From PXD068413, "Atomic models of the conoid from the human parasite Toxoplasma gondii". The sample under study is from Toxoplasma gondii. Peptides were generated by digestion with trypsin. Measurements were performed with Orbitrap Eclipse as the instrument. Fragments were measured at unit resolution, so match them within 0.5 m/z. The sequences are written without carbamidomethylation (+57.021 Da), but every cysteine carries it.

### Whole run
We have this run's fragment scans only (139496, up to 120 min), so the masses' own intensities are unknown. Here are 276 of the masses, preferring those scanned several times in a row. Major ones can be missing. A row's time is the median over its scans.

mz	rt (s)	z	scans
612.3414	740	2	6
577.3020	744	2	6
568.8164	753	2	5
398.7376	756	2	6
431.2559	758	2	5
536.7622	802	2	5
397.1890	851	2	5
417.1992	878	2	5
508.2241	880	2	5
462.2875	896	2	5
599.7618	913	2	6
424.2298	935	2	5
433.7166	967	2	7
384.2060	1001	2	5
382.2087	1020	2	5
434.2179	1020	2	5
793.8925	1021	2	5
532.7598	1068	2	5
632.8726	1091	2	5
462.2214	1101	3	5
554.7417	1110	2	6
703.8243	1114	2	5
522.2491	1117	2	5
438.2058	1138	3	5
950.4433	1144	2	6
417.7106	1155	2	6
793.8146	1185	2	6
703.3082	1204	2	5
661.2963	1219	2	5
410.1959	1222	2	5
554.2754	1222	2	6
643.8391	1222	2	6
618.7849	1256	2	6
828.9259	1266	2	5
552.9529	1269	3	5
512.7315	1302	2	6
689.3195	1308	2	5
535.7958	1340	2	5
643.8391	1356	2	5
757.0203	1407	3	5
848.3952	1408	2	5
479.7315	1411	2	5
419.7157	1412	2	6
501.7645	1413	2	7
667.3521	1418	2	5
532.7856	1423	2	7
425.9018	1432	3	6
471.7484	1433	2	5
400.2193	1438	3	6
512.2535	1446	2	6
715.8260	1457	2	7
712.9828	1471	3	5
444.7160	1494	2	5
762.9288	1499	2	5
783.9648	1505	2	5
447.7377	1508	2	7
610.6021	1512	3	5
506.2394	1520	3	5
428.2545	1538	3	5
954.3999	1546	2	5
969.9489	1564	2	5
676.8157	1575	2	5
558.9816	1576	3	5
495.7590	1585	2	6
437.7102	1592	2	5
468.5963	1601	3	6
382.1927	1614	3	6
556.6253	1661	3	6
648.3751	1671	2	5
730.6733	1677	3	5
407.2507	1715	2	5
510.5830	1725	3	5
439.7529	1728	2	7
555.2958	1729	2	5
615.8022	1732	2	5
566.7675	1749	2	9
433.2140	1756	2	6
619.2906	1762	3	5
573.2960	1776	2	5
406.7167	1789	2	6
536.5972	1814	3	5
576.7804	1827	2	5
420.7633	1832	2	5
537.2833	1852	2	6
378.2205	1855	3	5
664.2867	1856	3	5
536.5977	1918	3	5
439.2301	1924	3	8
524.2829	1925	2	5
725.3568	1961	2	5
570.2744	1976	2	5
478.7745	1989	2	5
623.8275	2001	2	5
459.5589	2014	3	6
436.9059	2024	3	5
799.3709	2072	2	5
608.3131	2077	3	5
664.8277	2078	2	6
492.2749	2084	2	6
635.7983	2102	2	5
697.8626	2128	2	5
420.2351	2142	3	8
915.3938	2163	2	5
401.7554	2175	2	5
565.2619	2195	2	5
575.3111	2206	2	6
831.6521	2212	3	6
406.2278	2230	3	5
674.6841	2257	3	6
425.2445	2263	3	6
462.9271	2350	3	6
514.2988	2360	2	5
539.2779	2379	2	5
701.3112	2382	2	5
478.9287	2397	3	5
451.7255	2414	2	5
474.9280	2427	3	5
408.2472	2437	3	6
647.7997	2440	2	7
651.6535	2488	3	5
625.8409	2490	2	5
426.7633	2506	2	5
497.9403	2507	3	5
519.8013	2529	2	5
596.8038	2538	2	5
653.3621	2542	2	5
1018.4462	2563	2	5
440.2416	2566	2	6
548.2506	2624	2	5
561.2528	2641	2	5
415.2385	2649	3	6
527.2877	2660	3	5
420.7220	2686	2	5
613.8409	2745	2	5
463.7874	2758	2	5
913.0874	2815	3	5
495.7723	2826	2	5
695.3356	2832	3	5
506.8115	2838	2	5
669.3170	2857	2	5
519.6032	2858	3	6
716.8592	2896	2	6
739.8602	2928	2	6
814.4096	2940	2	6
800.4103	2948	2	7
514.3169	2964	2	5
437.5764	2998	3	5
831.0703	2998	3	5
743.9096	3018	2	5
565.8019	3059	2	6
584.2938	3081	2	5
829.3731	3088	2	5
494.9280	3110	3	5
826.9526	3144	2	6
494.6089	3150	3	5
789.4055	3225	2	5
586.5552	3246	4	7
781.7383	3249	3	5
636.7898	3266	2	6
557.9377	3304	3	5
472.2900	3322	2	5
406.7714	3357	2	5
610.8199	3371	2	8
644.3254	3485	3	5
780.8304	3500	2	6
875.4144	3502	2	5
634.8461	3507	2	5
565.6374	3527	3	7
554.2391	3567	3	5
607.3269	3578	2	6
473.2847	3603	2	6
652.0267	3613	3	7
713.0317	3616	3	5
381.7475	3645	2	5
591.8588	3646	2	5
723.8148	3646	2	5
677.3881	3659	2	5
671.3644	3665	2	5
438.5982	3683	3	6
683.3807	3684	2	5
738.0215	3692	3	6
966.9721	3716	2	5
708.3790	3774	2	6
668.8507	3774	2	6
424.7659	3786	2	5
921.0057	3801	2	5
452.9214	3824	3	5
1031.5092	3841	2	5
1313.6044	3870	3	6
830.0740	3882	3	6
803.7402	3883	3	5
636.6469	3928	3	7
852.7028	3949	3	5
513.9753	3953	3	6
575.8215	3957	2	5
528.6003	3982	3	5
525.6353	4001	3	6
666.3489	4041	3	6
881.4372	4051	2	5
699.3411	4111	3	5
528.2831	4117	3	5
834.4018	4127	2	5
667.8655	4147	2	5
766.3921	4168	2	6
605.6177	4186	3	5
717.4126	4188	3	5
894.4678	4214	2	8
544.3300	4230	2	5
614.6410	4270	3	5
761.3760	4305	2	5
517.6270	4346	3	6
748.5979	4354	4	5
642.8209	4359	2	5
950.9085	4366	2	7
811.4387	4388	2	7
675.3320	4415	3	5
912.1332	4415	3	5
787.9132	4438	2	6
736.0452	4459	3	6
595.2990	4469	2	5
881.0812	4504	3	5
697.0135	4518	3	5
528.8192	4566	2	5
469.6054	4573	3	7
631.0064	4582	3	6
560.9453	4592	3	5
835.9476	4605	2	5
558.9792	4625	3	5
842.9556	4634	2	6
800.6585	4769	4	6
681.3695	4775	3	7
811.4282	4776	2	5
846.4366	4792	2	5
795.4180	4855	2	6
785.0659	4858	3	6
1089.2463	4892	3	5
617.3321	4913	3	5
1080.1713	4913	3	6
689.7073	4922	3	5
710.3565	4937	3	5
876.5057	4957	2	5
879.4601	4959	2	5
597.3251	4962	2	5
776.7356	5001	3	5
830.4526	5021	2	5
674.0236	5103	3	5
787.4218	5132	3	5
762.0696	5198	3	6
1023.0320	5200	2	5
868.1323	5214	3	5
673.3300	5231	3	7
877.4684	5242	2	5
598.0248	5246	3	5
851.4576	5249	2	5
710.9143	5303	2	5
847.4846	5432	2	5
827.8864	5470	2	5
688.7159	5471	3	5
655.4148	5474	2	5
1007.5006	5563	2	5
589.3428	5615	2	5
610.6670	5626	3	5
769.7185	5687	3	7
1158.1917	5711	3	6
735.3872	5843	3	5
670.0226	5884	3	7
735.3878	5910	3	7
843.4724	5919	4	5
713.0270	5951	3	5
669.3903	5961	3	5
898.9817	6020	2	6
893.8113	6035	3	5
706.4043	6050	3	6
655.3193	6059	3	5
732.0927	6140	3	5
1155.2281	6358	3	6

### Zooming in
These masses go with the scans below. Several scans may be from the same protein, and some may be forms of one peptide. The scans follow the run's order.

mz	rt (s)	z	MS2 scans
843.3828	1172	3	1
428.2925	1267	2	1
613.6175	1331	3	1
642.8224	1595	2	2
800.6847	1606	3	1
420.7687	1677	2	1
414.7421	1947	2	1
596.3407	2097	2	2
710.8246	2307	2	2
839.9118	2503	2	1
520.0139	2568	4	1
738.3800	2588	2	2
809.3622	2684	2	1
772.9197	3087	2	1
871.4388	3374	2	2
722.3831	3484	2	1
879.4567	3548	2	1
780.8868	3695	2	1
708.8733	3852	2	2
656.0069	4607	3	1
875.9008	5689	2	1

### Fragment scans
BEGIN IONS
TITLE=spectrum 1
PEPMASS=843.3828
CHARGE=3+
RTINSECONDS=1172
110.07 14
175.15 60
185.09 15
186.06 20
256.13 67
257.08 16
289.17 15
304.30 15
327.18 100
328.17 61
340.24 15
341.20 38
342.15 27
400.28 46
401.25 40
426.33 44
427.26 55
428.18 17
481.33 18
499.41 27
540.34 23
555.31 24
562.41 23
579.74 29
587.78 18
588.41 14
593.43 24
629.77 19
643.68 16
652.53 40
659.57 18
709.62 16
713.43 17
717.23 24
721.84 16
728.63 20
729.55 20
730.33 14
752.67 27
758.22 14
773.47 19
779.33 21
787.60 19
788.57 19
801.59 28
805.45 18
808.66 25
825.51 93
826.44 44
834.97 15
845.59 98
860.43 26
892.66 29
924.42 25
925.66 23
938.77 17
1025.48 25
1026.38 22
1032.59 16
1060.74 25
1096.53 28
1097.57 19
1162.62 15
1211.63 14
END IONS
Candidate sequences: {"KLAGLHGQSPANEEATGDEM[Oxidation]GDER": "confident, 99%"}
Protein: rRNA-processing protein EBP2 (TGME49_246730, S8ERP6)
Identified fragments:
y1 175.15
y2 304.30
y8 924.42
y9 1025.48
y10 1096.53
b4++ 186.06
b8 805.45
b9 892.66
b11 1060.74
b13++ 652.53
b14++ 717.23
b15++ 752.67
b7-H2O 659.57
b8-H2O 787.60
b8-NH3 788.57
imm H 110.07
y10 isotope 1097.57

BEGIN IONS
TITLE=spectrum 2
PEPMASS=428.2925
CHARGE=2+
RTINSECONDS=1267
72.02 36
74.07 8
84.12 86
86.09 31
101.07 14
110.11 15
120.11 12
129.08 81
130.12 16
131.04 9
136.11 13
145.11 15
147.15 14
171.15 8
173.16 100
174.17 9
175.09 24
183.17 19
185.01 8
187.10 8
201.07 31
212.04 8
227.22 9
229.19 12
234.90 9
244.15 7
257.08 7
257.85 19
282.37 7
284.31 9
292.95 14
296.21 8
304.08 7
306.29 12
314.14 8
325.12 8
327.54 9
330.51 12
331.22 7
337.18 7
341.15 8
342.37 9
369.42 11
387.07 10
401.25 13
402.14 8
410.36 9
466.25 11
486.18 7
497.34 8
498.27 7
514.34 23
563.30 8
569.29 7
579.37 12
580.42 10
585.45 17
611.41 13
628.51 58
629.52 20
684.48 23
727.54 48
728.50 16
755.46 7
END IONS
Candidate sequences: {"KVGGLIIR": "leaning, 80%"}
Protein: DnaJ domain-containing protein (TGME49_244350, S8F426), if the peptide is right
Identified fragments:
y1 175.09
y3 401.25
y4 514.34
y4++ 257.85
y6 628.51
y7 727.54
y4-NH3 497.34
y6-NH3 611.41
b4-NH3 325.12
a1 101.07
a3 257.08
a4 314.14
imm V 72.02
imm L/I 86.09
y6 isotope 629.52
y7 isotope 728.50

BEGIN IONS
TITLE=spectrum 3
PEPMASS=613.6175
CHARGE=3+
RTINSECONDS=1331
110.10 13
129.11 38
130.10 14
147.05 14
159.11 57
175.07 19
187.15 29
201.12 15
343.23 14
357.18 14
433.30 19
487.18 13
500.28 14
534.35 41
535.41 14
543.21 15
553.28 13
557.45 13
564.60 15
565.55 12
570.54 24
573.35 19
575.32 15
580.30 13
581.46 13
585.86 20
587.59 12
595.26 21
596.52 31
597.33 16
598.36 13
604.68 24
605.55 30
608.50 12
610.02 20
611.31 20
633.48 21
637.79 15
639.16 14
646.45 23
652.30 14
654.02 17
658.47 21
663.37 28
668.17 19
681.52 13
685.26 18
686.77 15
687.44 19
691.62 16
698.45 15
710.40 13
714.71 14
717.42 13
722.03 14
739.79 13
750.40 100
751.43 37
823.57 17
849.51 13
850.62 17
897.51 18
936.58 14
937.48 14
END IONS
Candidate sequences: {"SVSSPSASEASVSETGNSR": "confident, 99%"}
Protein: Cleft lip and palate transmembrane protein 1 (Clptm1) protein (TGME49_299110, A0A125YNT7)
Identified fragments:
y1 175.07
y4 433.30
y5 534.35
y6 663.37
y7 750.40
y8 849.51
y9 936.58
y14++ 691.62
b2 187.15
b4-H2O 343.23
a2 159.11
y5 isotope 535.41
y7 isotope 751.43

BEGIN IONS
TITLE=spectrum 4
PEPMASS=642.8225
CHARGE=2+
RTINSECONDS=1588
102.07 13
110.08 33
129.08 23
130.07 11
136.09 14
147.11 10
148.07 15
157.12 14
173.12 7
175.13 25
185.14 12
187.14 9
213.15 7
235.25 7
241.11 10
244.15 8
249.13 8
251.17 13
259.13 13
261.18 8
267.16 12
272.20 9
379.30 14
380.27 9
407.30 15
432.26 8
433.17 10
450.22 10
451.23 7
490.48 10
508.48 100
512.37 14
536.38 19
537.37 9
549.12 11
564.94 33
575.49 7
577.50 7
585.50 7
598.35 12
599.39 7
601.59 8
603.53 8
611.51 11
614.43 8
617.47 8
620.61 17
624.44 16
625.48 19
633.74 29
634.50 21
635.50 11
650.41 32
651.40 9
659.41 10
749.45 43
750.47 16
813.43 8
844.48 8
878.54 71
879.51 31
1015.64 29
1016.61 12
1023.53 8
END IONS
Candidate sequences: {"GVLHEVTVCDR": "confident, 99%"}
Protein: DnaJ domain-containing protein (TGME49_244350, S8F426)
Identified fragments:
y1 175.13
y3 450.22
y5 650.41
y6 749.45
y7 878.54
y8 1015.64
y8++ 508.48
y9++ 564.94
y10++ 614.43
b2 157.12
b4 407.30
b5 536.38
y2-H2O 272.20
y3-H2O 432.26
b6-H2O 617.47
a4 379.30
imm H 110.08
y5 isotope 651.40
y6 isotope 750.47
y7 isotope 879.51
y8 isotope 1016.61

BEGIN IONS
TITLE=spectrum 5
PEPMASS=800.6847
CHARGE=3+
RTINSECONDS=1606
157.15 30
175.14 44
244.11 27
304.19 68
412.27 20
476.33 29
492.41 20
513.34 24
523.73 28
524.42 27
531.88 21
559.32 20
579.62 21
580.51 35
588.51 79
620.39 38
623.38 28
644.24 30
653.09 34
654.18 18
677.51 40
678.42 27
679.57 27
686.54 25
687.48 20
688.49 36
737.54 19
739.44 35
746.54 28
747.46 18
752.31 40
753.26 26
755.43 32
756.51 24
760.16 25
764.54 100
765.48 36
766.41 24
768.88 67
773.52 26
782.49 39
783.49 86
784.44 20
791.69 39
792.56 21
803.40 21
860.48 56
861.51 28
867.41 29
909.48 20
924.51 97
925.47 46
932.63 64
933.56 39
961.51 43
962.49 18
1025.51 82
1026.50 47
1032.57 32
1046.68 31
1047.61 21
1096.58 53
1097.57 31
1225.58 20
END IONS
Compared with scan 1, the neutral mass is about 128.09 Da lighter. The peaks in common include scan 1's y1, y2, y8, y9 and y10. Moved by the same mass, divided by the ion's charge: that scan's b8 to 677.51 (b7 here), b9 to 764.54 (b8 here), b11 to 932.63 (b10 here), b13++ to 588.51 (b12++ here), b14++ to 653.09 (b13++ here).
Candidate sequences: {"LAGLHGQSPANEEATGDEM[Oxidation]GDER": "confident, 99%"}
Protein: rRNA-processing protein EBP2 (TGME49_246730, S8ERP6)
Identified fragments:
y1 175.14
y2 304.19
y4 476.33
y5 623.38
y6 752.31
y7 867.41
y8 924.51
y9 1025.51
y9++ 513.34
y10 1096.58
y11 1225.58
b5 492.41
b7 677.51
b8 764.54
b10 932.63
b11 1046.68
b11++ 523.73
b12++ 588.51
b13++ 653.09
b14++ 688.49
b8-H2O 746.54
b12-H2O++ 579.62
b14-H2O++ 679.57
a2 or y1-H2O 157.15
y6 isotope 753.26
b8 isotope 765.48
y8 isotope 925.47
b10 isotope 933.56
y9 isotope 1026.50
b11 isotope 1047.61
y10 isotope 1097.57

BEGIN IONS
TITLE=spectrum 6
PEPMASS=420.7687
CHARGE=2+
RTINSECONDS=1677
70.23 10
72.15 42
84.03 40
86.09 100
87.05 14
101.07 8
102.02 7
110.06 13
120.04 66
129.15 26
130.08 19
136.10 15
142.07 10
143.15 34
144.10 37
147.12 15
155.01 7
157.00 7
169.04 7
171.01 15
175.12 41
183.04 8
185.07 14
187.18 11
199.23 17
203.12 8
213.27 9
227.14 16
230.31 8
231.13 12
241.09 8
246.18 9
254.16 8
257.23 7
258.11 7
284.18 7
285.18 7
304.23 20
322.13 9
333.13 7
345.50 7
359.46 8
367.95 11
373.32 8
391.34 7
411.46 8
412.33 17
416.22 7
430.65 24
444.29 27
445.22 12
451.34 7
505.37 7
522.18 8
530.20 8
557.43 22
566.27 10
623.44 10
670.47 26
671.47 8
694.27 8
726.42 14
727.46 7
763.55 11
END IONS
Candidate sequences: {"AVLLAPTR": "tentative, 60%", "AVLIAPTR": "doubtful, 20%"}
Mass alone cannot separate the I and L versions.
Protein: ATP-dependent RNA helicase (TGME49_205540, S8GDR3), if the peptide is right
Identified fragments under the best match:
y1 175.12
y3 373.32
y4 444.29
y5 557.43
y6 670.47
b2 171.01
b3 284.18
b5-NH3 451.34
a2 143.15
imm P 70.23
imm V 72.15
imm L/I 86.09
y6 isotope 671.47

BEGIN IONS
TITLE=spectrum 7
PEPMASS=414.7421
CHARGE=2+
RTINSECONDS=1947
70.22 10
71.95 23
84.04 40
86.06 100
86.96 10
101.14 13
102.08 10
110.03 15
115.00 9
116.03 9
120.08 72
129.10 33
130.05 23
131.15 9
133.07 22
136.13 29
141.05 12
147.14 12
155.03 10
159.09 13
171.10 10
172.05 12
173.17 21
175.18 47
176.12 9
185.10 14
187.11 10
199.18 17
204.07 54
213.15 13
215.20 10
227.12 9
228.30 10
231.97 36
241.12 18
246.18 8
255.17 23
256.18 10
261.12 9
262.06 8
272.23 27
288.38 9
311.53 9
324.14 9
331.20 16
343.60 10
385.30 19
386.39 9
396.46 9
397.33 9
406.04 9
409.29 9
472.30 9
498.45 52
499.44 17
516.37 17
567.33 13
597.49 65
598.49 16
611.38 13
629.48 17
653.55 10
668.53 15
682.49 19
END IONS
Candidate sequences: {"CAVLLPR": "fairly confident, 95%"}
Protein: DnaJ domain-containing protein (TGME49_244350, S8F426)
Identified fragments:
y1 175.18
y2 272.23
y3 385.30
y4 498.45
y5 597.49
y6 668.53
b2 231.97
b3 331.20
y2-NH3 255.17
a1 133.07
a2 204.07
p-H2O++ 406.04
imm P 70.22
imm L/I 86.06
y4 isotope 499.44
y5 isotope 598.49

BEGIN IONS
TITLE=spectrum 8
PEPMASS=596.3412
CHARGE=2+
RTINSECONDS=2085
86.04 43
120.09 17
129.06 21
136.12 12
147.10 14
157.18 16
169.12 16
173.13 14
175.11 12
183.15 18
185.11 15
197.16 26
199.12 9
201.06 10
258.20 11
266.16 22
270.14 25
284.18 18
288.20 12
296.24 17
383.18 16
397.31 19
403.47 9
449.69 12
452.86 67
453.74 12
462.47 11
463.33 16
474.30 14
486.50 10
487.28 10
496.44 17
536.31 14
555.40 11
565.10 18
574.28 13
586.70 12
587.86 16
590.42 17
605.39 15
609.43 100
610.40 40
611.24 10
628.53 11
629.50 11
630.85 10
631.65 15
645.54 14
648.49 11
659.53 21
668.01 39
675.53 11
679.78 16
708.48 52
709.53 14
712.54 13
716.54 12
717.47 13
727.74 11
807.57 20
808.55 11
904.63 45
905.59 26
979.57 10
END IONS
Candidate sequences: {"LSSPVVPDHLK": "fairly confident, 95%"}
Protein: Cleft lip and palate transmembrane protein 1 (Clptm1) protein (TGME49_299110, A0A125YNT7)
Identified fragments:
y1 147.10
y3 397.31
y5 609.43
y6 708.48
y7 807.57
y8 904.63
y8++ 452.86
y9++ 496.44
b2 201.06
b3 288.20
b2-H2O 183.15
b3-H2O 270.14
a2 173.13
y5 isotope 610.40
y6 isotope 709.53
y7 isotope 808.55
y8 isotope 905.59

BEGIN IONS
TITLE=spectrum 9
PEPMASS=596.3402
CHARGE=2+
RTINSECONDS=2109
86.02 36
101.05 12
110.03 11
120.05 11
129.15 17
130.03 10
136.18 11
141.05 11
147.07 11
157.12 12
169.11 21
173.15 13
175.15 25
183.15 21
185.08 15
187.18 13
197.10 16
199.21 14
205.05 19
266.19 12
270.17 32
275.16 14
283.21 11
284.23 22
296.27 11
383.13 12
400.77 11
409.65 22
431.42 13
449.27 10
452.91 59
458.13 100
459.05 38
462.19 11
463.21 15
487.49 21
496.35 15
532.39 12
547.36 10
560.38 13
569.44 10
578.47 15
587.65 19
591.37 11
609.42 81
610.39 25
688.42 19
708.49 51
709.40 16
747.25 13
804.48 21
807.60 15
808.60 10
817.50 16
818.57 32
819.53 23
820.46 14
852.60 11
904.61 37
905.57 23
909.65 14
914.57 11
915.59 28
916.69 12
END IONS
The same precursor as scan 8 and at about the same time. The peaks in common include scan 8's y1, y5, y6, y7, y8, y8++ and y9++.
Candidate sequences: {"LSSPVVPDHLK": "confident, 98%"}
Protein: Cleft lip and palate transmembrane protein 1 (Clptm1) protein (TGME49_299110, A0A125YNT7)
Identified fragments:
y1 147.07
y5 609.42
y6 708.49
y7 807.60
y8 904.61
y8++ 452.91
y9++ 496.35
y1-H2O 129.15
y5-H2O 591.37
b2-H2O 183.15
b3-H2O 270.17
b9-H2O 914.57
a2 173.15
p-H2O++ 587.65
imm H 110.03
y5 isotope 610.39
y6 isotope 709.40
y7 isotope 808.60
y8 isotope 905.57

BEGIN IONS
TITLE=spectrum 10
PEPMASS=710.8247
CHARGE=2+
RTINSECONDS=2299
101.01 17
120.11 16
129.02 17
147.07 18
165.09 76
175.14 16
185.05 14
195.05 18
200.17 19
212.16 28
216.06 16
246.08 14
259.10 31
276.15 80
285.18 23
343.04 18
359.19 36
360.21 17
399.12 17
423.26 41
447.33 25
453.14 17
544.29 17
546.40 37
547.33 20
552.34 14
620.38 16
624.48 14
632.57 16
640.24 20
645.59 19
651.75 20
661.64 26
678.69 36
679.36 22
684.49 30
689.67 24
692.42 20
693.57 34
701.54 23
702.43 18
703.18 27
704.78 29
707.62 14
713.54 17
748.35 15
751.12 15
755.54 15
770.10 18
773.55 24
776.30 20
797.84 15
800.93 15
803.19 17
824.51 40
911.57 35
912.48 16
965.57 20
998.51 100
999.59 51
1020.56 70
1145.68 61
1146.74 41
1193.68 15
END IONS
Candidate sequences: {"M[Oxidation]QFSSYDVNSVK": "confident, 98%"}
Protein: Cleft lip and palate transmembrane protein 1 (Clptm1) protein (TGME49_299110, A0A125YNT7)
Identified fragments:
y1 147.07
y4 447.33
y5 546.40
y7 824.51
y8 911.57
y9 998.51
y10 1145.68
b2 276.15
b3 423.26
b2-NH3 259.10
y8 isotope 912.48
y9 isotope 999.59
y10 isotope 1146.74

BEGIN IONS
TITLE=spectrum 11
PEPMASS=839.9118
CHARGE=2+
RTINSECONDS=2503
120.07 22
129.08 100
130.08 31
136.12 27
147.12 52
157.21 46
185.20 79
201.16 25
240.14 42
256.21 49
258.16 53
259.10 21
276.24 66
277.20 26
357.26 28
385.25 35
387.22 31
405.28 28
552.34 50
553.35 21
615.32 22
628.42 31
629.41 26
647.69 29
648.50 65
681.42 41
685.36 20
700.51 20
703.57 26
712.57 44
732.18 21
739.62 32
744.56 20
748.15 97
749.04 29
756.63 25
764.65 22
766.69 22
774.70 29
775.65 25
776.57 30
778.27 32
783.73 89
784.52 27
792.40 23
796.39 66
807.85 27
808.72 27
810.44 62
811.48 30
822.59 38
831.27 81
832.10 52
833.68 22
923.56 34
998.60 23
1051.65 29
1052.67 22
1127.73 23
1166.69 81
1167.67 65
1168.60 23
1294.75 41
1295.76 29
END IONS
Candidate sequences: {"LAAEKDQLEEFEEK": "confident, 99%"}
Protein: rRNA-processing protein EBP2 (TGME49_246730, S8ERP6)
Identified fragments:
y1 147.12
y2 276.24
y3 405.28
y4 552.34
y5 681.42
y6 810.44
y7 923.56
y8 1051.65
y9 1166.69
y10 1294.75
y11++ 712.57
y12++ 748.15
y13++ 783.73
b2 185.20
b3 256.21
b4 385.25
b6 628.42
b9 998.60
b10 1127.73
y1-H2O 129.08
y6-H2O 792.40
y11-H2O++ 703.57
a2 157.21
a4 357.26
p-H2O++ 831.27
imm F 120.07
y4 isotope 553.35
y6 isotope 811.48
y8 isotope 1052.67
y9 isotope 1167.67
y10 isotope 1295.76

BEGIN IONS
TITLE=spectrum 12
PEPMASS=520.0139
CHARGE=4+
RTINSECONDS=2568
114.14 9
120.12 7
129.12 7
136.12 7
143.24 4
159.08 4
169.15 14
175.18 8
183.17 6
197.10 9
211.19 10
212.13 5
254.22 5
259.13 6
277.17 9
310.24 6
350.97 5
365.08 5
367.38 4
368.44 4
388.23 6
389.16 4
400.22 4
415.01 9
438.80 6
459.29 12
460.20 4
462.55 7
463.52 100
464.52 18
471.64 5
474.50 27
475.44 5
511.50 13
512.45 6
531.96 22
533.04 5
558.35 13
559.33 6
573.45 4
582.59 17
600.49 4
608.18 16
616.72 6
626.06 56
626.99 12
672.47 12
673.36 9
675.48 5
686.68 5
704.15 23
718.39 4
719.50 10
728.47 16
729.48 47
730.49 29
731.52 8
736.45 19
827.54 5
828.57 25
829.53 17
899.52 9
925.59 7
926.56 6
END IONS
Candidate sequences: {"SHYAVLGVSTDASSEEIRR": "confident, 99%"}
Protein: DnaJ domain-containing protein (TGME49_244350, S8F426)
Identified fragments:
y1 175.18
y4 573.45
y8++ 474.50
y9++ 531.96
y10++ 582.59
y11++ 626.06
y12++ 675.48
y13++ 704.15
b3 388.23
b4 459.29
b5 558.35
b7 728.47
b8 827.54
a2 197.10
imm Y 136.12
b4 isotope 460.20
b5 isotope 559.33

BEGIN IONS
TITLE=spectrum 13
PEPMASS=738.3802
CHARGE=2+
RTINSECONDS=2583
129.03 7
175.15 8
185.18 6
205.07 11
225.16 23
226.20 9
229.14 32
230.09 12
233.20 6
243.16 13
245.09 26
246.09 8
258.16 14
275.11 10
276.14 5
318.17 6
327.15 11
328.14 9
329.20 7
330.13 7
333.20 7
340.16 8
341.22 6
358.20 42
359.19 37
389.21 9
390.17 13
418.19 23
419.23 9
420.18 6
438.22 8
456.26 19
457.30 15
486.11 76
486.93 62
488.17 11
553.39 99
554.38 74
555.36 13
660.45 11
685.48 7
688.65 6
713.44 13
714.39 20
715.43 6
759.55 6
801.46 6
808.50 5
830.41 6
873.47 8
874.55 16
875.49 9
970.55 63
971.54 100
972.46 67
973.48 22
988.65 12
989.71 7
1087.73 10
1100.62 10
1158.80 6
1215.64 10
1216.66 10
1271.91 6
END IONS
Candidate sequences: {"GM[Oxidation]LAVNDVSGLQQK": "confident, 98%"}
Protein: rRNA-processing protein EBP2 (TGME49_246730, S8ERP6)
Identified fragments:
y2 275.11
y6 660.45
y7 759.55
y8 874.55
y9 988.65
y10 1087.73
y11 1158.80
b2 205.07
b3 318.17
b4 389.21
y1-H2O 129.03
y2-NH3 258.16
y8 isotope 875.49
y9 isotope 989.71

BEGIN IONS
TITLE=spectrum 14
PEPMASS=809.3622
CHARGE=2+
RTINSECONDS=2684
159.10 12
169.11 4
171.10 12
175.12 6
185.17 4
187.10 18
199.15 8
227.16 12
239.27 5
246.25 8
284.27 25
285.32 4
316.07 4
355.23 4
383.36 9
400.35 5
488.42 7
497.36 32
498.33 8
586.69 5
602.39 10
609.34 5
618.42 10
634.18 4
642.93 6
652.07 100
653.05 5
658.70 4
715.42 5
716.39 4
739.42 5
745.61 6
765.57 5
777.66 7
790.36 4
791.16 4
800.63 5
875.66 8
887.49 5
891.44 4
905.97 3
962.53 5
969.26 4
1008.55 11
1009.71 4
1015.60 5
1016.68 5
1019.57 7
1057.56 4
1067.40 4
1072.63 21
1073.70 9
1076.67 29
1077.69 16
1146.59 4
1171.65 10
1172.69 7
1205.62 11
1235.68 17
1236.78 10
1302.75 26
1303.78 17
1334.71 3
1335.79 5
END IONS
Candidate sequences: {"DAEPEGGSCLNEIAR": "confident, 99%"}
Protein: DnaJ domain-containing protein (TGME49_244350, S8F426)
Identified fragments:
y1 175.12
y2 246.25
y4 488.42
y5 602.39
y7 875.66
y8 962.53
y9 1019.57
y10 1076.67
y11 1205.62
y12 1302.75
y12++ 652.07
b2 187.10
b3 316.07
b2-H2O 169.11
a2 159.10
p-H2O++ 800.63
y10 isotope 1077.69
y12 isotope 1303.78

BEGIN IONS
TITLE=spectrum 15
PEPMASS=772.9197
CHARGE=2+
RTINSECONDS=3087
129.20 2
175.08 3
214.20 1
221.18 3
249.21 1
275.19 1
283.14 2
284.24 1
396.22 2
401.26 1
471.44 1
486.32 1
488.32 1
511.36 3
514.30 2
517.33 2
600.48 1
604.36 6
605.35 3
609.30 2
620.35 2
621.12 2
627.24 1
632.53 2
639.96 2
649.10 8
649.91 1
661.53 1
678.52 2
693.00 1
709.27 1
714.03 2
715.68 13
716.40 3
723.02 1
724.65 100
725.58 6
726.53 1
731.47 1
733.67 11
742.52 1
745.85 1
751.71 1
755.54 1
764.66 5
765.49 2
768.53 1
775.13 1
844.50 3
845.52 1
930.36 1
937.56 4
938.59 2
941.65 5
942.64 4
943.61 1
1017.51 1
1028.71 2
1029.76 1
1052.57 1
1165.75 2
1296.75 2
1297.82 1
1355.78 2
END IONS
Candidate sequences: {"TFGPNSPIVDIEKK": "fairly confident, 90%"}
Protein: Cleft lip and palate transmembrane protein 1 (Clptm1) protein (TGME49_299110, A0A125YNT7)
Identified fragments:
y7 844.50
y8 941.65
y12++ 649.10
b6 604.36
y1-H2O 129.20
a2 221.18
b6 isotope 605.35
y7 isotope 845.52

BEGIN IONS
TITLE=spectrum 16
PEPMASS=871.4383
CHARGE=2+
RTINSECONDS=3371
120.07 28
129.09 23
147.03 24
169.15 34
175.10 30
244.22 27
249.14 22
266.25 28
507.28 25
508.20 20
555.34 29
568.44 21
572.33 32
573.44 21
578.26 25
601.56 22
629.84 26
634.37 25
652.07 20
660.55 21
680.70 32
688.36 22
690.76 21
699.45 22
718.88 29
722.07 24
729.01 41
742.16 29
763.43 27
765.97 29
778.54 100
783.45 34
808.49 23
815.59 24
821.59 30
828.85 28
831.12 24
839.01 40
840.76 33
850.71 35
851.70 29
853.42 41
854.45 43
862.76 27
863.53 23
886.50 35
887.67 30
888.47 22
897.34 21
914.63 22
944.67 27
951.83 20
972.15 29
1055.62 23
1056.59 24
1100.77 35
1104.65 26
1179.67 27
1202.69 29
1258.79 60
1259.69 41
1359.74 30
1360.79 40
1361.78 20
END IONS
Candidate sequences: {"VSPVTGPCGPFAPSNVR": "confident, 99%"}
Protein: DnaJ domain-containing protein (TGME49_244350, S8F426)
Identified fragments:
y1 175.10
y5 572.33
y9 944.67
y10 1104.65
y11++ 601.56
y12 1258.79
y12++ 629.84
y13 1359.74
y13++ 680.70
y15++ 778.54
y5-NH3 555.34
b2-H2O 169.15
b3-H2O 266.25
p-H2O++ 862.76
imm F 120.07
y12 isotope 1259.69

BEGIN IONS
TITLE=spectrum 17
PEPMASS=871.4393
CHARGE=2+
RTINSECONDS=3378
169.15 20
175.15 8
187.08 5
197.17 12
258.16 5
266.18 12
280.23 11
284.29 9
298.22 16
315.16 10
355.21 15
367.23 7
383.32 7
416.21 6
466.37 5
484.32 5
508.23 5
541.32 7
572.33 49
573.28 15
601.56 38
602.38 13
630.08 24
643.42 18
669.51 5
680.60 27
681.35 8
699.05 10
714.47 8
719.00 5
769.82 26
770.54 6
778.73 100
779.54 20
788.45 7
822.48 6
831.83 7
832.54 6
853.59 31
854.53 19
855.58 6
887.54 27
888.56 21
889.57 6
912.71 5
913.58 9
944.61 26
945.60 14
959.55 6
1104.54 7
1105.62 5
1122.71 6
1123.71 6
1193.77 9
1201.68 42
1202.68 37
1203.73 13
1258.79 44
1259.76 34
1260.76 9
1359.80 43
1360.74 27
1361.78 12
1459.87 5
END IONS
Same precursor as scan 16 and at about the same time. The peaks in common include that scan's y9, y10, y11++, y12, y12++, y13, y13++ and y15++.
Candidate sequences: {"VSPVTGPCGPFAPSNVR": "confident, 99%"}
Protein: DnaJ domain-containing protein (TGME49_244350, S8F426)
Identified fragments:
y1 175.15
y5 572.33
y6 643.42
y8 887.54
y9 944.61
y10 1104.54
y11 1201.68
y11++ 601.56
y12 1258.79
y12++ 630.08
y13 1359.80
y13++ 680.60
y15++ 778.73
b2 187.08
b3 284.29
b4 383.32
b5 484.32
b6 541.32
b2-H2O 169.15
b3-H2O 266.18
b5-H2O 466.37
a8 770.54
y5 isotope 573.28
y9 isotope 945.60
y10 isotope 1105.62
y11 isotope 1202.68
y12 isotope 1259.76
y13 isotope 1360.74

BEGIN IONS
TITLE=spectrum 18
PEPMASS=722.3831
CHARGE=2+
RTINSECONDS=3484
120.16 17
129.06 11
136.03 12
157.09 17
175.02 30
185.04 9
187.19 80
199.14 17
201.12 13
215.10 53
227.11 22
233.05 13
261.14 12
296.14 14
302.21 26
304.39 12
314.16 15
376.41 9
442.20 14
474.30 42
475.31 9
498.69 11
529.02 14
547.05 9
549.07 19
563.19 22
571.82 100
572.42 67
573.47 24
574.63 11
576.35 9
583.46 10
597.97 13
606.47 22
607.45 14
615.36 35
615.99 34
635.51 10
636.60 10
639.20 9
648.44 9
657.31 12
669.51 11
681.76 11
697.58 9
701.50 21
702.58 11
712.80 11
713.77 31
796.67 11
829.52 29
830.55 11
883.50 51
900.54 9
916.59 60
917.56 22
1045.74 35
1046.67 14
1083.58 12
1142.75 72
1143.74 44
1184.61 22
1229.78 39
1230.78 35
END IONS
Candidate sequences: {"TLSPESQQVWLR": "confident, 99%"}
Protein: DnaJ domain-containing protein (TGME49_244350, S8F426)
Identified fragments:
y3 474.30
y4 573.47
y5 701.50
y6 829.52
y7 916.59
y8 1045.74
y9 1142.75
y9++ 571.82
y10 1229.78
b2 215.10
b3 302.21
b6 615.36
y1-H2O 157.09
a2 187.19
p-H2O++ 713.77
y3 isotope 475.31
y4 isotope 574.63
y5 isotope 702.58
y6 isotope 830.55
y7 isotope 917.56
y8 isotope 1046.67
y9 isotope 1143.74
y10 isotope 1230.78

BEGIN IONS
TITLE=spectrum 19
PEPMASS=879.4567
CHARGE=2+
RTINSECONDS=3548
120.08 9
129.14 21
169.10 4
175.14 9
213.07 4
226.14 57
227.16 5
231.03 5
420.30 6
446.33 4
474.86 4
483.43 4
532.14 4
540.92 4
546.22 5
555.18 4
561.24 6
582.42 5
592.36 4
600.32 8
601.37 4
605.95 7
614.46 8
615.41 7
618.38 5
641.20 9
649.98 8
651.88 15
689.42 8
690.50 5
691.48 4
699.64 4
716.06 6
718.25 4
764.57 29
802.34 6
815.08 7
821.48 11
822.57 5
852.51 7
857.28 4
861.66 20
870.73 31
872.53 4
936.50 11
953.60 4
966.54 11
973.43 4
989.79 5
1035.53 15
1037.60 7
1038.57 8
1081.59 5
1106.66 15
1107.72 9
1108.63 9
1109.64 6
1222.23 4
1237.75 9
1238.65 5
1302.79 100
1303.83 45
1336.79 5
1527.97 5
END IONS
Candidate sequences: {"ETPKPVAVDFEELQR": "confident, 99%"}
Protein: Cleft lip and palate transmembrane protein 1 (Clptm1) protein (TGME49_299110, A0A125YNT7)
Identified fragments:
y1 175.14
y6 821.48
y7 936.50
y8 1035.53
y9 1106.66
y11 1302.79
y11++ 651.88
y12++ 716.06
y13 1527.97
y13++ 764.57
y14++ 815.08
b2 231.03
b2-H2O 213.07
p-H2O++ 870.73
imm F 120.08
y9 isotope 1107.72
y11 isotope 1303.83

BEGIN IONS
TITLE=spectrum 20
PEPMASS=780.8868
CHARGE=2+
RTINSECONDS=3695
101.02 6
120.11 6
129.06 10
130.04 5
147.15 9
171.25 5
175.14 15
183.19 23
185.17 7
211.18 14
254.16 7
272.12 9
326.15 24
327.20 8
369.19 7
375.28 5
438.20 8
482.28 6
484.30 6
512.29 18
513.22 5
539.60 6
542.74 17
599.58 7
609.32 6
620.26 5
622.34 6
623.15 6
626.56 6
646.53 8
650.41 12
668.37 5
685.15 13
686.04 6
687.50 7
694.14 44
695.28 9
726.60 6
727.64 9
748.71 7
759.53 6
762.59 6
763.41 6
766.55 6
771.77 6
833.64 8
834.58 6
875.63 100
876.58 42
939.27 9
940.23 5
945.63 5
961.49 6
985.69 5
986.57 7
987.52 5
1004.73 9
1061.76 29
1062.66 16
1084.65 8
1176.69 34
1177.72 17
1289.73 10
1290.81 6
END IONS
Candidate sequences: {"SSPLDGEPQFQSLR": "confident, 99%"}
Protein: DnaJ domain-containing protein (TGME49_244350, S8F426)
Identified fragments:
y3 375.28
y5 650.41
y7 875.63
y8 1004.73
y9 1061.76
y10 1176.69
y11 1289.73
y12++ 694.14
b3 272.12
y8-H2O 986.57
y12-H2O++ 685.15
b3-H2O 254.16
b5-H2O 482.28
b7-H2O 668.37
a2 147.15
b2 or y1 175.14
imm F 120.11
y7 isotope 876.58
y9 isotope 1062.66
y10 isotope 1177.72
y11 isotope 1290.81

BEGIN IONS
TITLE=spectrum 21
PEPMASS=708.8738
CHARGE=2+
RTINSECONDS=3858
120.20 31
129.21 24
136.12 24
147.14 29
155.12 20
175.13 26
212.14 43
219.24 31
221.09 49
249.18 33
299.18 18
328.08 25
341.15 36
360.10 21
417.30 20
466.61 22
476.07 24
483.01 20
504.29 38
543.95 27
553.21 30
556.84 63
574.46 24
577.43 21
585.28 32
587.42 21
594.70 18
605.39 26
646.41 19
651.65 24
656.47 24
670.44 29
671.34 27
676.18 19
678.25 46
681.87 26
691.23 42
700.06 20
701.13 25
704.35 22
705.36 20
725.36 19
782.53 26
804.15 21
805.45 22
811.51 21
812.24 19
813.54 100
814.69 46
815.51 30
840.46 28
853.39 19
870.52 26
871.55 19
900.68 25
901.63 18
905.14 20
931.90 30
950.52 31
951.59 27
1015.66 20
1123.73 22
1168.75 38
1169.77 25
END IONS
Candidate sequences: {"TFGPNSPIVDIEK": "confident, 99%"}
Protein: Cleft lip and palate transmembrane protein 1 (Clptm1) protein (TGME49_299110, A0A125YNT7)
Identified fragments:
y1 147.14
y4 504.29
y7 813.54
y8 900.68
y11 1168.75
b2 249.18
y1-H2O 129.21
a2 221.09
y11++ or y5-H2O 585.28
p-H2O++ 700.06
imm F 120.20
y7 isotope 814.69
y8 isotope 901.63
y11 isotope 1169.77

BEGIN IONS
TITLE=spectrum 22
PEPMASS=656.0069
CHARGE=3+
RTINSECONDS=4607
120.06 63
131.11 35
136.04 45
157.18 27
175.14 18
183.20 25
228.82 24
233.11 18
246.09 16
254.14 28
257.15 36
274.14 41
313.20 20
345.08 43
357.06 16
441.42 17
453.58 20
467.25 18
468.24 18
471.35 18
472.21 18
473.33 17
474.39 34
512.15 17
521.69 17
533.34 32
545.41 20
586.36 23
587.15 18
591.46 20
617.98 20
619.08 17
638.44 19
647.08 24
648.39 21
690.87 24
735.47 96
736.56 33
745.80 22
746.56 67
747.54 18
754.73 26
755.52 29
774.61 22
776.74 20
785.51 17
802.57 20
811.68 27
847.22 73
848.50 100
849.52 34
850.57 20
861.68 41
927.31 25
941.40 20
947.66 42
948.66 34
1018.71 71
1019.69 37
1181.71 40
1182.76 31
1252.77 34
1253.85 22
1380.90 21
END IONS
Candidate sequences: {"LCAIQQAYAVLSDETKR": "confident, 99%"}
Protein: DnaJ domain-containing protein (TGME49_244350, S8F426)
Identified fragments:
y1 175.14
y4 533.34
y5 648.39
y6 735.47
y7 848.50
y8 947.66
y8++ 474.39
y9 1018.71
y10 1181.71
y10++ 591.46
y11 1252.77
y12 1380.90
y12++ 690.87
y14++ 811.68
y15++ 847.22
y16++ 927.31
b2 274.14
b3 345.08
b5 586.36
b7 785.51
y1-H2O 157.18
y11-H2O++ 617.98
y14-H2O++ 802.57
imm Y 136.04
y6 isotope 736.56
y7 isotope 849.52
y9 isotope 1019.69
y10 isotope 1182.76
y11 isotope 1253.85

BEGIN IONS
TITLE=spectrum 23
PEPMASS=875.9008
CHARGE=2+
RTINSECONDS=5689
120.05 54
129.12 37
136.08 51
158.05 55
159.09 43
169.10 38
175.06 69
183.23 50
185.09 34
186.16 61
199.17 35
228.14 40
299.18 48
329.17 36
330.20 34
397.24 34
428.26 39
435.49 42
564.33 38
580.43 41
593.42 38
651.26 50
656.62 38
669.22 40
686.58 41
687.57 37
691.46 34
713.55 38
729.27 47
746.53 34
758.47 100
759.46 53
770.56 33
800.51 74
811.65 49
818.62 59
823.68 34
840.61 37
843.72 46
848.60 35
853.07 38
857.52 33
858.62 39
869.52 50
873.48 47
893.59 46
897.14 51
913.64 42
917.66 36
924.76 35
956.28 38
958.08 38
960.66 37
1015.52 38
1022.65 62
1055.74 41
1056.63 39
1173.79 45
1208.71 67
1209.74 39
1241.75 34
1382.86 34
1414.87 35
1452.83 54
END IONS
Candidate sequences: {"NALDEWEELAFEER": "confident, 99%"}
Protein: ATP-dependent RNA helicase (TGME49_205540, S8GDR3)
Identified fragments:
y1 175.06
y4 580.43
y5 651.26
y7 893.59
y8 1022.65
y9 1208.71
y11 1452.83
b2 186.16
b3 299.18
b6 729.27
b7 858.62
b2-NH3 169.10
b4-NH3 397.24
a2 158.05
imm F 120.05
y9 isotope 1209.74

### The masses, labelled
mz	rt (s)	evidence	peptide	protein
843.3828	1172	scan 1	KLAGLHGQSPANEEATGDEM[Oxidation]GDER	rRNA-processing protein EBP2 (S8ERP6)
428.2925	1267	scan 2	KVGGLIIR (uncertain)	DnaJ domain-containing protein (S8F426), if the peptide is right
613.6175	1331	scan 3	SVSSPSASEASVSETGNSR	Cleft lip and palate transmembrane protein 1 (Clptm1) protein (A0A125YNT7)
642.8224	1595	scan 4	GVLHEVTVCDR	DnaJ domain-containing protein (S8F426)
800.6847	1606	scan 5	LAGLHGQSPANEEATGDEM[Oxidation]GDER	rRNA-processing protein EBP2 (S8ERP6)
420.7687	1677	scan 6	AVLLAPTR (uncertain)	ATP-dependent RNA helicase (S8GDR3), if the peptide is right
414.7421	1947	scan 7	CAVLLPR	DnaJ domain-containing protein (S8F426)
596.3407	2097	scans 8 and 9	LSSPVVPDHLK	Cleft lip and palate transmembrane protein 1 (Clptm1) protein (A0A125YNT7)
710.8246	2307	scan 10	M[Oxidation]QFSSYDVNSVK	Cleft lip and palate transmembrane protein 1 (Clptm1) protein (A0A125YNT7)
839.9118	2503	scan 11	LAAEKDQLEEFEEK	rRNA-processing protein EBP2 (S8ERP6)
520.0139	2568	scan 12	SHYAVLGVSTDASSEEIRR	DnaJ domain-containing protein (S8F426)
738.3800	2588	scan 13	GM[Oxidation]LAVNDVSGLQQK	rRNA-processing protein EBP2 (S8ERP6)
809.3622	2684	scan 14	DAEPEGGSCLNEIAR	DnaJ domain-containing protein (S8F426)
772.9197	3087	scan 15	TFGPNSPIVDIEKK	Cleft lip and palate transmembrane protein 1 (Clptm1) protein (A0A125YNT7)
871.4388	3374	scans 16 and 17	VSPVTGPCGPFAPSNVR	DnaJ domain-containing protein (S8F426)
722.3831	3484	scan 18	TLSPESQQVWLR	DnaJ domain-containing protein (S8F426)
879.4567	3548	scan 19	ETPKPVAVDFEELQR	Cleft lip and palate transmembrane protein 1 (Clptm1) protein (A0A125YNT7)
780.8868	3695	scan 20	SSPLDGEPQFQSLR	DnaJ domain-containing protein (S8F426)
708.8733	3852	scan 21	TFGPNSPIVDIEK	Cleft lip and palate transmembrane protein 1 (Clptm1) protein (A0A125YNT7)
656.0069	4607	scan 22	LCAIQQAYAVLSDETKR	DnaJ domain-containing protein (S8F426)
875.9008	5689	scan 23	NALDEWEELAFEER	ATP-dependent RNA helicase (S8GDR3)

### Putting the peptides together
- Scans 1, 5, 11 and 13: 4 peptides of rRNA-processing protein EBP2 (TGME49_246730, S8ERP6). These scans cover residues 44-67, 101-114 and 224-237 of its 349 residues.
- Scans 3, 8, 9, 10, 15, 19 and 21: 6 peptides of Cleft lip and palate transmembrane protein 1 (Clptm1) protein (TGME49_299110, A0A125YNT7). These scans cover residues 169-179, 234-247, 320-331, 440-458 and 464-478 of its 619 residues.
- Scans 4, 7, 12, 14, 16, 17, 18, 20 and 22: 8 peptides of DnaJ domain-containing protein (TGME49_244350, S8F426). These scans cover residues 13-27, 68-86, 109-125, 267-277, 289-305, 320-333 and 396-414 of its 442 residues. Scan 2 may belong here too.